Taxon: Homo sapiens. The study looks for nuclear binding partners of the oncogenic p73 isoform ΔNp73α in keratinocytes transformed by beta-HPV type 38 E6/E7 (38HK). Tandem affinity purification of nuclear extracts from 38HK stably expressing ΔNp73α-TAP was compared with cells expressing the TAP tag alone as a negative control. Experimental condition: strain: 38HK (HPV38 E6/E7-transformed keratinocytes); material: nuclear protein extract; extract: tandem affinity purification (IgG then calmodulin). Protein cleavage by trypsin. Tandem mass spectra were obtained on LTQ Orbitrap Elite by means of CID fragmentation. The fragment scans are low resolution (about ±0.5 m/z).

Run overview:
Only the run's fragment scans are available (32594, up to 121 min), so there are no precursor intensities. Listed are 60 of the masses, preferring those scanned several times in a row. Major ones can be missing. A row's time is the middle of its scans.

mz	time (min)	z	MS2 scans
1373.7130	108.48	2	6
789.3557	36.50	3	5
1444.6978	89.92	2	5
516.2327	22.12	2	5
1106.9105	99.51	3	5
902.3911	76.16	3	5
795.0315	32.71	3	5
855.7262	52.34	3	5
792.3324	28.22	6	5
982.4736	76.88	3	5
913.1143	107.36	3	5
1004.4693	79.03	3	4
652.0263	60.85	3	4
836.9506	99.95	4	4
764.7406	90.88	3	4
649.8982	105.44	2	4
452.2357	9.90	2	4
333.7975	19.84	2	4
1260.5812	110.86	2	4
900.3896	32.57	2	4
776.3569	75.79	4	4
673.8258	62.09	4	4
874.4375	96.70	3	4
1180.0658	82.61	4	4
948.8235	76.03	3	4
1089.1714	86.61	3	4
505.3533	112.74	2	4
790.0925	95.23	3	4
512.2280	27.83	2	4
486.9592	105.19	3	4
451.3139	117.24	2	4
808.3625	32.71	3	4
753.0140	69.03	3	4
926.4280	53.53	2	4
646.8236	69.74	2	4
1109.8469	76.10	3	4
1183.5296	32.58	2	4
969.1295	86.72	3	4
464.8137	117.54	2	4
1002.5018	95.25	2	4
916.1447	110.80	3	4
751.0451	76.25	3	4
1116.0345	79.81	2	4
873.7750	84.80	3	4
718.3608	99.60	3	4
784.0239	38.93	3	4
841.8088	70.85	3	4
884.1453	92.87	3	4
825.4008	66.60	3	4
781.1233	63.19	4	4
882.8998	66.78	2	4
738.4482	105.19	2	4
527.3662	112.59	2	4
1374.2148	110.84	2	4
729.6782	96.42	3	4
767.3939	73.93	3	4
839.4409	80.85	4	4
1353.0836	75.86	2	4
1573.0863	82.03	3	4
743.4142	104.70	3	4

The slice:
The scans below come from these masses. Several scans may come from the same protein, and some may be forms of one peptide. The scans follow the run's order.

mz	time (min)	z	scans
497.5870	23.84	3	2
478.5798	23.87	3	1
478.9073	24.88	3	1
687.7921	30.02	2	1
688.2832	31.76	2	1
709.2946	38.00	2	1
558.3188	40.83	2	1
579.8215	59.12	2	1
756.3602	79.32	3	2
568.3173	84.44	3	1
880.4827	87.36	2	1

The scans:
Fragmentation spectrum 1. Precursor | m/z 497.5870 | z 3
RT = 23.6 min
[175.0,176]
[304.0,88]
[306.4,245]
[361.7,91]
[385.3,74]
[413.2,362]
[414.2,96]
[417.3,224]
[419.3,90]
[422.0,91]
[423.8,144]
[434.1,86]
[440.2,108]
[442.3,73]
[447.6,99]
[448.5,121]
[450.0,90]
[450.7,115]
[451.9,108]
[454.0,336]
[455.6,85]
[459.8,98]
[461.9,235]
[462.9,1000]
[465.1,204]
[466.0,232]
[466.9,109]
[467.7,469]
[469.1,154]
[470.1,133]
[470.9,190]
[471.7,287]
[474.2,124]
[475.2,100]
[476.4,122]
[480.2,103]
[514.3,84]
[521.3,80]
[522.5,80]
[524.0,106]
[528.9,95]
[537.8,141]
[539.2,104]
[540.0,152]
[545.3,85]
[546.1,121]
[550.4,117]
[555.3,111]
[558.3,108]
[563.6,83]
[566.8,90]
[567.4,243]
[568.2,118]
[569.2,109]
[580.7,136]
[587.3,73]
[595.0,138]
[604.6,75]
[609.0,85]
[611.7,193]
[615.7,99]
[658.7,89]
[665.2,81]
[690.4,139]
Best match: RQQPGPSEH[+57.0215]IER
Assignment confidence: 0.85
Alternative assignments: another sequence or form 0.15
Explained peaks: {"385.3": "a3", "413.2": "b3", "417.3": "y3", "454.0": "y7-H2O^2", "462.9": "y7^2", "537.8": "b9^2", "540.0": "y9^2", "567.4": "b5"}

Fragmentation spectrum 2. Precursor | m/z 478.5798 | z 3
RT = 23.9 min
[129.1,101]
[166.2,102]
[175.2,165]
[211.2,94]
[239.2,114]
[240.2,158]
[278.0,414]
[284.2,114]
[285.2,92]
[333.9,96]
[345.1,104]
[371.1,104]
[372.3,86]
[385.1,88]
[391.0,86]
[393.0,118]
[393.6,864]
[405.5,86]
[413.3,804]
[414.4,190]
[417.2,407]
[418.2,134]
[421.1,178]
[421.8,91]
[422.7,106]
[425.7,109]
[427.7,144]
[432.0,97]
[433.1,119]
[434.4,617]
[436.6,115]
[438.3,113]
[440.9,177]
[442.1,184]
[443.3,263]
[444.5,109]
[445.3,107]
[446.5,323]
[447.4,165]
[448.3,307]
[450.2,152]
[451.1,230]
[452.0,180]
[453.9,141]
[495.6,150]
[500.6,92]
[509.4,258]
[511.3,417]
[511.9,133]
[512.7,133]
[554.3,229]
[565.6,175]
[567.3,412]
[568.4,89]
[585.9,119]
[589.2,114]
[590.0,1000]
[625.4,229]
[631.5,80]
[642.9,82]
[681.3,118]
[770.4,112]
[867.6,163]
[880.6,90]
Relative to scan 1, the neutral mass is about 57.02 Da lighter. Recurring here: scan 1's b3, b5 and y3. Shifted by that mass, divided by the ion's charge: scan 1's b9^2 to 509.4, y7^2 to 434.4, y9^2 to 511.3.
Best match: RQQPGPSEHIER
Assignment confidence: 0.99
Explained peaks: {"129.1": "a1", "175.2": "y1", "278.0": "y4^2", "413.3": "b3", "414.4": "b3+i", "417.2": "y3", "418.2": "y3+i", "434.4": "y7^2", "440.9": "b8^2", "509.4": "b9^2", "511.3": "y9^2", "554.3": "y4", "567.3": "b5", "568.4": "b5+i", "770.4": "y6", "867.6": "y7"}

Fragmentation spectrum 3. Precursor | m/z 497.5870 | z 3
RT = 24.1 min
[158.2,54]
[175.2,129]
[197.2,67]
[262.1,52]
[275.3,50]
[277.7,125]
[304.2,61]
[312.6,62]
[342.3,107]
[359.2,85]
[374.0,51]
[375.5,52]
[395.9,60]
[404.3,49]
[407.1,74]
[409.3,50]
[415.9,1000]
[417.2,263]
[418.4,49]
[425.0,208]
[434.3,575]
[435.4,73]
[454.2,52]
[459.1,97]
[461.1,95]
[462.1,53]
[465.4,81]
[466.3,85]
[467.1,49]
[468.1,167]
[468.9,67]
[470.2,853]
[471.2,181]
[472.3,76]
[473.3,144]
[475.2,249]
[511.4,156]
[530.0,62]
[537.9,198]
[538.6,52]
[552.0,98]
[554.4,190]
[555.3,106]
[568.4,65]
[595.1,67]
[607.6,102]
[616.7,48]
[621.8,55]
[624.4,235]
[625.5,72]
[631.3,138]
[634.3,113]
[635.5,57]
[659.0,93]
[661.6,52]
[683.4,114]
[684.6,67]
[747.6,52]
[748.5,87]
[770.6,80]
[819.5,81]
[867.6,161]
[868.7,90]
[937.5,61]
Relative to scan 2, this peptide measures about 57.02 Da heavier. The peaks in common include scan 2's y1, y3, y4, y4^2, y6, y7, y7^2 and y9^2. Moved by the same mass, divided by the ion's charge: that scan's b3 to 470.2, b5 to 624.4, b9^2 to 537.9.
Best match: [+57.0215]-RQQPGPSEHIER
Assignment confidence: 0.70
Alternative assignments: another sequence or form 0.30
Explained peaks: {"158.2": "y1-NH3", "175.2": "y1", "277.7": "y4^2", "304.2": "y2", "342.3": "b2", "359.2": "b9^3", "417.2": "y3", "418.4": "y3+i", "434.3": "y7^2", "470.2": "b3", "471.2": "b3+i", "511.4": "y9^2", "537.9": "b9^2", "554.4": "y4", "624.4": "b5", "625.5": "b5+i", "659.0": "b11^2", "683.4": "y5", "770.6": "y6", "867.6": "y7", "868.7": "y7+i", "937.5": "b8"}

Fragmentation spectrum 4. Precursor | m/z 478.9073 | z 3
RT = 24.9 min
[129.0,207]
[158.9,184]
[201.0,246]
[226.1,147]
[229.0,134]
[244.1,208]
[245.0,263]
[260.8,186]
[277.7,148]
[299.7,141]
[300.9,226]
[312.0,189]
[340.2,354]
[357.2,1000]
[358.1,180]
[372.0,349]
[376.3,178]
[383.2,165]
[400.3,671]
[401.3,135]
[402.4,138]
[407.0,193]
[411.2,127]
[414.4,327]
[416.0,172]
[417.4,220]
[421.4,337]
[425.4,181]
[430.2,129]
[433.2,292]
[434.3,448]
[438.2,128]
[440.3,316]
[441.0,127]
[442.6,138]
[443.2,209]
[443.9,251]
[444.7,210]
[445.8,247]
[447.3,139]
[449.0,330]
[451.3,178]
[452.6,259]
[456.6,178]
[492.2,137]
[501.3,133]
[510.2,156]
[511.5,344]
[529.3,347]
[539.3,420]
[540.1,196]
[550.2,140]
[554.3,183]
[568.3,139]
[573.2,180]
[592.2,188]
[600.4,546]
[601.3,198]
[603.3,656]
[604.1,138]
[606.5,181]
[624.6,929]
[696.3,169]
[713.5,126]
Best match: RQQ[+0.9840]PGPSEHIER
Assignment confidence: 0.45
Alternative assignments: RQ[+0.9840]QPGPSEHIER 0.40; another sequence or form 0.15
Too few site-determining ions to place the modification firmly.
Explained peaks under the best match: {"414.4": "b3", "417.4": "y3", "434.3": "y7^2", "511.5": "y9^2 or b4", "554.3": "y4", "568.3": "b5"}

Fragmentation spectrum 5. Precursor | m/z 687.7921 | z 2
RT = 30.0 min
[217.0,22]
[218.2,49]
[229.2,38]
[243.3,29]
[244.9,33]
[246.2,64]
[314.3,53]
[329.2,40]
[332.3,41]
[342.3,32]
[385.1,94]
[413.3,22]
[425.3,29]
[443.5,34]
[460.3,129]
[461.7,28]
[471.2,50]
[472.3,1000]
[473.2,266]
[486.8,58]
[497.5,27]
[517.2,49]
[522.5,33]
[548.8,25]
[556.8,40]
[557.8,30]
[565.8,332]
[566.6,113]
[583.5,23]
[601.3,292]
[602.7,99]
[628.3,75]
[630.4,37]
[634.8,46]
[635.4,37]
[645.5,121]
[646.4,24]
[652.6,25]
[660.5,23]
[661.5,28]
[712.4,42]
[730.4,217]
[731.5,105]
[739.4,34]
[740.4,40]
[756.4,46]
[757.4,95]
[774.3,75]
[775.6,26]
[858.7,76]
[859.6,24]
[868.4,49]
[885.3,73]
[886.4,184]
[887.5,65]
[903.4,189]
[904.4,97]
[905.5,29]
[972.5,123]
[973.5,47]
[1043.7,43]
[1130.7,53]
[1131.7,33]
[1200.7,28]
Best match: DESANQEEPEAR
Assignment confidence: 0.99
Explained peaks: {"229.2": "y2-NH3", "246.2": "y2", "314.3": "b3-H2O", "332.3": "b3", "385.1": "b4-H2O", "472.3": "y4", "473.2": "y4+i", "486.8": "y8^2", "517.2": "b5", "565.8": "y10^2", "601.3": "y5", "628.3": "b6-NH3", "630.4": "y11^2", "645.5": "b6", "646.4": "b6+i", "712.4": "y6-H2O", "730.4": "y6", "731.5": "y6+i", "756.4": "b7-H2O", "757.4": "b7-NH3", "774.3": "b7", "885.3": "b8-H2O", "886.4": "b8-NH3", "887.5": "b8-NH3+i", "903.4": "b8", "904.4": "b8+i", "972.5": "y8", "973.5": "y8+i", "1043.7": "y9", "1130.7": "y10", "1131.7": "y10+i"}

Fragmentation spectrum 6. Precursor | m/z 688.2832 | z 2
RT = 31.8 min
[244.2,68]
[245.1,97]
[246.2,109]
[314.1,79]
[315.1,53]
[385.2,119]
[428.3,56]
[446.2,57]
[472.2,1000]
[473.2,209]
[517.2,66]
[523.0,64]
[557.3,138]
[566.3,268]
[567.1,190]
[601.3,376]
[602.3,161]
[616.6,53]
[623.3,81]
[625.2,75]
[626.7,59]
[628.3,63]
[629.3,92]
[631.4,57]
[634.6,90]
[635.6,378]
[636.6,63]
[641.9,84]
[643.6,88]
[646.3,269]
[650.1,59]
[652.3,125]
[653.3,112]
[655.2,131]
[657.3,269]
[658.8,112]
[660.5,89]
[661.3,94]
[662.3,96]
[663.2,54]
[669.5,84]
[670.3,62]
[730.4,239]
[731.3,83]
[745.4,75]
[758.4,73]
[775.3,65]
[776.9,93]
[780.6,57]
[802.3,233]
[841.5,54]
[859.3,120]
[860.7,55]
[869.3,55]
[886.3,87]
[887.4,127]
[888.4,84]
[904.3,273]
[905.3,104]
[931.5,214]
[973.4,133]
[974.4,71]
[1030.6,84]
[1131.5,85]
Against scan 5, this peptide measures about 0.98 Da heavier. Shared peaks include scan 5's b5, y2, y4, y5, y6 and y10^2.
Best match: DESANQ[+0.9840]EEPEAR
Assignment confidence: 0.95
Alternative assignments: DESAN[+0.9840]QEEPEAR 0.05
Too few site-determining ions to place the modification firmly.
Explained peaks under the best match: {"245.1": "b2", "246.2": "y2", "314.1": "b3-H2O", "385.2": "b4-H2O", "472.2": "y4", "473.2": "y4+i", "517.2": "b5", "566.3": "y10^2", "601.3": "y5", "602.3": "y5+i", "628.3": "b6-H2O", "629.3": "b6-NH3", "646.3": "b6", "730.4": "y6", "731.3": "y6+i", "758.4": "b7-NH3", "775.3": "b7", "841.5": "y7-H2O", "859.3": "y7", "886.3": "b8-H2O", "887.4": "b8-NH3", "888.4": "b8-NH3+i", "904.3": "b8", "905.3": "b8+i", "973.4": "y8", "974.4": "y8+i", "1131.5": "y10"}

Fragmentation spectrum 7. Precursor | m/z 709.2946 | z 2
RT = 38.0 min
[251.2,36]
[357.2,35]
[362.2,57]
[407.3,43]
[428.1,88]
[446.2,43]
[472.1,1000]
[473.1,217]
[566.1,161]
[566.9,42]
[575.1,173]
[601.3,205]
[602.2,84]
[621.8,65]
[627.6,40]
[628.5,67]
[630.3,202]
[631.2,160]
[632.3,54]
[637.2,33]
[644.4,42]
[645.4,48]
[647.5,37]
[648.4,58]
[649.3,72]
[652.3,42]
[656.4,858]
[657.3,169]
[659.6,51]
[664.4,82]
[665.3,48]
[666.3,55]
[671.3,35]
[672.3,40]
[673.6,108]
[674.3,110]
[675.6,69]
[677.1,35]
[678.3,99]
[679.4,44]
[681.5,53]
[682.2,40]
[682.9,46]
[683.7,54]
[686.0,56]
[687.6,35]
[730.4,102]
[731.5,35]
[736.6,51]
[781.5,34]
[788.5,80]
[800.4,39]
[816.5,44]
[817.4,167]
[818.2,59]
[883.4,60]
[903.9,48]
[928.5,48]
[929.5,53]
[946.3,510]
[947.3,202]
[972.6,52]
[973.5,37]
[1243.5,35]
Relative to scan 5, this peptide measures about 43.00 Da heavier. Shared peaks include that scan's y4, y5, y6, y8, y10^2 and y11^2. Shifted by that mass: that scan's b7 to 817.4, b8 to 946.3.
Best match: [+43.0058]-DESANQEEPEAR
Assignment confidence: 0.85
Alternative assignments: another sequence or form 0.15
Explained peaks: {"428.1": "b4-H2O", "446.2": "b4", "472.1": "y4", "473.1": "y4+i", "566.1": "y10^2", "601.3": "y5", "602.2": "y5+i", "630.3": "y11^2", "671.3": "b6-NH3", "730.4": "y6", "731.5": "y6+i", "817.4": "b7", "946.3": "b8", "947.3": "b8+i", "972.6": "y8", "973.5": "y8+i", "1243.5": "b11"}

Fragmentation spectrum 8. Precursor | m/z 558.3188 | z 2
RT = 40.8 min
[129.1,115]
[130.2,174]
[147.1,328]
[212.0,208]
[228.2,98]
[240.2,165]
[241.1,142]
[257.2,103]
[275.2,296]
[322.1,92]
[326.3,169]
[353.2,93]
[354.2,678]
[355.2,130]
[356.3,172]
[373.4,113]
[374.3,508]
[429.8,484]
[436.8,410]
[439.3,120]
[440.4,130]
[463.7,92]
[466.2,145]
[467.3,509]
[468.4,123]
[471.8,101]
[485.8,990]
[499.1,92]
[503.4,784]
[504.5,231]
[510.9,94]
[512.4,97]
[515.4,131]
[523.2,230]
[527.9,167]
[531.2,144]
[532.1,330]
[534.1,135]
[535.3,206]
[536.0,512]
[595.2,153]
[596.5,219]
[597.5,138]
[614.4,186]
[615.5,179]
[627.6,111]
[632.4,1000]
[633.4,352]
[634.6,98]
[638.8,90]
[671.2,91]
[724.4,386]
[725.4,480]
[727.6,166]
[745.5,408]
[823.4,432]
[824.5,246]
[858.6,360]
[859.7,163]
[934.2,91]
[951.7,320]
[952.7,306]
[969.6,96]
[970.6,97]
Best match: QELLEEVKK
Assignment confidence: 0.99
Explained peaks: {"147.1": "y1", "257.2": "y2-H2O", "275.2": "y2", "353.2": "b3-H2O", "354.2": "b3-NH3", "355.2": "b3-NH3+i", "356.3": "y3-H2O", "373.4": "y6^2", "374.3": "y3", "429.8": "y7^2", "466.2": "b4-H2O", "467.3": "b4-NH3", "468.4": "b4-NH3+i", "503.4": "y4", "504.5": "y4+i", "614.4": "y5-H2O", "632.4": "y5", "633.4": "y5+i", "725.4": "b6-NH3", "745.5": "y6", "823.4": "b7-H2O", "858.6": "y7", "859.7": "y7+i", "969.6": "b8 or y8-H2O"}

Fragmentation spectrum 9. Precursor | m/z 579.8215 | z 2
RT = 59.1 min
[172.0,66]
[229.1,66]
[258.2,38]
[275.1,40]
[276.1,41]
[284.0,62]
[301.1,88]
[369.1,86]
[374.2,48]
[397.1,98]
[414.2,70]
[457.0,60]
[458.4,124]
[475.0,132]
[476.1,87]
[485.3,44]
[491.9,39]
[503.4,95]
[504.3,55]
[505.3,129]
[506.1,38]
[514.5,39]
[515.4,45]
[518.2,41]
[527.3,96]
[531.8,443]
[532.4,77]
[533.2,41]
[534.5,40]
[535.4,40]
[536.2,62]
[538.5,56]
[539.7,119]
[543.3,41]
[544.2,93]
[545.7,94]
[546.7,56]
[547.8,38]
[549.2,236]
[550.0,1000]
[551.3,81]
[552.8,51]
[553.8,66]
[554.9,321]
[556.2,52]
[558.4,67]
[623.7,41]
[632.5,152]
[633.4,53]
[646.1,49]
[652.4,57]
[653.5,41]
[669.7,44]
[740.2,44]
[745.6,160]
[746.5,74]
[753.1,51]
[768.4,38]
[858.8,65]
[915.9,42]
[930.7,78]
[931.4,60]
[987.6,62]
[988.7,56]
Against scan 8, the neutral mass is about 43.01 Da heavier. Recurring here: scan 8's y2, y3, y4, y5 and y6.
Best match: [+43.0058]-QELLEEVKK
Assignment confidence: 0.85
Alternative assignments: another sequence or form 0.15
Explained peaks: {"172.0": "b1", "258.2": "y2-NH3", "275.1": "y2", "284.0": "b2-NH3", "301.1": "b2", "374.2": "y3", "397.1": "b3-NH3", "414.2": "b3", "503.4": "y4", "527.3": "b4", "632.5": "y5", "633.4": "y5+i", "745.6": "y6", "746.5": "y6+i", "768.4": "b6-NH3", "987.6": "y8"}

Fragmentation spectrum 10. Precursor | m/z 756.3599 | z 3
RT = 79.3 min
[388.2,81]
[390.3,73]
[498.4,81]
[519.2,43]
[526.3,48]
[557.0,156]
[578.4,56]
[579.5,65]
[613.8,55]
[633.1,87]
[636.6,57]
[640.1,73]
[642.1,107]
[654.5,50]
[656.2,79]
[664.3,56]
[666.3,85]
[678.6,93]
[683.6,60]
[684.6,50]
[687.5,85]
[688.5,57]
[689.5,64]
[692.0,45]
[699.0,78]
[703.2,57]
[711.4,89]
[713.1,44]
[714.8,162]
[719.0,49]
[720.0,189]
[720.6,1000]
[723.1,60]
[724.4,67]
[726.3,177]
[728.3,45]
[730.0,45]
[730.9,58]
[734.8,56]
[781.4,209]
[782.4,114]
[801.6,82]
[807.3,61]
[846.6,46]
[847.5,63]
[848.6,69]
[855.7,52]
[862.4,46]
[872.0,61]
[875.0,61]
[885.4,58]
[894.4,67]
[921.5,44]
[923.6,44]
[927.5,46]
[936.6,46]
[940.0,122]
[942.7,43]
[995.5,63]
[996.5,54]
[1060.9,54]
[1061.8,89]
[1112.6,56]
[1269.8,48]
Best match: VALLEQQMQAC[+57.0215]TLDFENEK
Assignment confidence: 0.99
Explained peaks: {"390.3": "y3", "498.4": "y8^2 or a5", "519.2": "y4", "526.3": "b5", "557.0": "b10^2", "578.4": "y9^2", "613.8": "y10^2", "654.5": "b6", "666.3": "y5", "678.6": "b12-H2O^2", "687.5": "b12^2", "781.4": "y6", "801.6": "b14^2", "875.0": "b15^2", "894.4": "y7", "995.5": "y8", "1112.6": "b10"}

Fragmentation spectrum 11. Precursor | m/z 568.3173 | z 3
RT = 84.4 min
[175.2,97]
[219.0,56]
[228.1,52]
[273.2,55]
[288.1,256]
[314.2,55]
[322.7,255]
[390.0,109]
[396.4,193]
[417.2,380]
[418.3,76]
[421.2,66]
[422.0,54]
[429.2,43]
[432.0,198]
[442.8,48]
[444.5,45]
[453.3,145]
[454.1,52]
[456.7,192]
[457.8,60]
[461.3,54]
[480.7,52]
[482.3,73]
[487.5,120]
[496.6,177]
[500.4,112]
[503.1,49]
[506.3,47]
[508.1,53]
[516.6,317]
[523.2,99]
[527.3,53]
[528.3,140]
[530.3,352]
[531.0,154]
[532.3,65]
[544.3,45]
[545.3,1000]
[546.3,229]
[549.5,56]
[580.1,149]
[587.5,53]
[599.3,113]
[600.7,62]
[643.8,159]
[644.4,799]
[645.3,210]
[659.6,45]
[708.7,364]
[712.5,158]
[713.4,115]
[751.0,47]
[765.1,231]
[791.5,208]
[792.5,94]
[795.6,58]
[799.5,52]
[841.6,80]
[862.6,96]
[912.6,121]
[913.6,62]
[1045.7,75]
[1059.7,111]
Best match: VKEEIIEAFVQELR
Assignment confidence: 0.99
Explained peaks: {"175.2": "y1", "228.1": "b2", "273.2": "y4^2", "288.1": "y2", "322.7": "y5^2", "396.4": "y6^2", "417.2": "y3", "418.3": "y3+i", "421.2": "b7^2", "432.0": "y7^2", "456.7": "b8^2", "487.5": "y8-H2O^2", "496.6": "y8^2", "527.3": "y4-H2O", "528.3": "y4-NH3", "530.3": "b9^2", "545.3": "y4", "546.3": "y4+i", "580.1": "b10^2", "599.3": "b5", "643.8": "b11^2", "644.4": "y5", "645.3": "y5+i", "708.7": "b12^2", "712.5": "b6", "765.1": "b13^2", "791.5": "y6", "792.5": "y6+i", "841.6": "b7", "862.6": "y7", "912.6": "b8", "913.6": "b8+i", "1059.7": "b9"}

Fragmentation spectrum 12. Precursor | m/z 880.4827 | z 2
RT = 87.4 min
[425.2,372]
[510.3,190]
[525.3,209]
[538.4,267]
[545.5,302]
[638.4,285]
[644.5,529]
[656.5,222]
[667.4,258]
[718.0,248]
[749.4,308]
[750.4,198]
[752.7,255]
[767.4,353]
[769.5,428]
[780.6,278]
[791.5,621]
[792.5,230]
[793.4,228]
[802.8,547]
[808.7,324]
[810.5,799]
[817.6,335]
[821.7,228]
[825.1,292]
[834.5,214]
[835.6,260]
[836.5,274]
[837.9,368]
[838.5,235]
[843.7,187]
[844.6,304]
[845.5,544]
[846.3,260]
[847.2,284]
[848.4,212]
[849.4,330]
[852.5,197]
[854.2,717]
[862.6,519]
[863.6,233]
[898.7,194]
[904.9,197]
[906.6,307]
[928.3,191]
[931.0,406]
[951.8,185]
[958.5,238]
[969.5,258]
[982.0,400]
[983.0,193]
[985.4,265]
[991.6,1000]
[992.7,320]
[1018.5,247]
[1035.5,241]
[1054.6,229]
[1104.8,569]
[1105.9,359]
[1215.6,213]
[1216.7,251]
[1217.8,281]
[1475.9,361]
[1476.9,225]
Relative to scan 11, the neutral mass is about 57.02 Da heavier. Recurring here: scan 11's y4, y5, y6 and y7. Shifted by that mass: scan 11's b5 to 656.5, b6 to 769.5, b7 to 898.7, b8 to 969.5.
Best match: [+57.0215]-VKEEIIEAFVQELR
Assignment confidence: 0.85
Alternative assignments: another sequence or form 0.15
Explained peaks: {"525.3": "b4-H2O", "545.5": "y4", "638.4": "b5-H2O", "644.5": "y5", "656.5": "b5", "752.7": "b6-NH3", "769.5": "b6", "791.5": "y6", "792.5": "y6+i", "802.8": "y13^2", "862.6": "y7", "863.6": "y7+i", "898.7": "b7", "969.5": "b8", "991.6": "y8", "992.7": "y8+i", "1104.8": "y9", "1105.9": "y9+i", "1217.8": "y10", "1475.9": "y12", "1476.9": "y12+i"}

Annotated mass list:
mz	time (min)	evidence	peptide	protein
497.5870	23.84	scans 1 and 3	RQQPGPSEH[+57.0215]IER	VASP
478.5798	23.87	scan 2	RQQPGPSEHIER	VASP
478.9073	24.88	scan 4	RQQ[+0.9840]PGPSEHIER (site uncertain)	VASP
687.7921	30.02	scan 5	DESANQEEPEAR	VASP
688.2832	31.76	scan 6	DESANQ[+0.9840]EEPEAR (site uncertain)	VASP
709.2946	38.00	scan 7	[+43.0058]-DESANQEEPEAR	VASP
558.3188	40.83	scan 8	QELLEEVKK	VASP
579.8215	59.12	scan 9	[+43.0058]-QELLEEVKK	VASP
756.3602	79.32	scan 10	VALLEQQMQAC[+57.0215]TLDFENEK	CEP55
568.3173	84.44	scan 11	VKEEIIEAFVQELR	VASP
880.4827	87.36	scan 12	[+57.0215]-VKEEIIEAFVQELR	VASP

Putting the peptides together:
- Scans 1, 2, 4, 5, 6, 7, 8, 9, 11 and 12: 4 peptides of Vasodilator-stimulated phosphoprotein (VASP, P50552). These scans cover residues 143-154, 287-298, 349-357 and 362-375 of its 380 residues. Scan 3 may belong here too.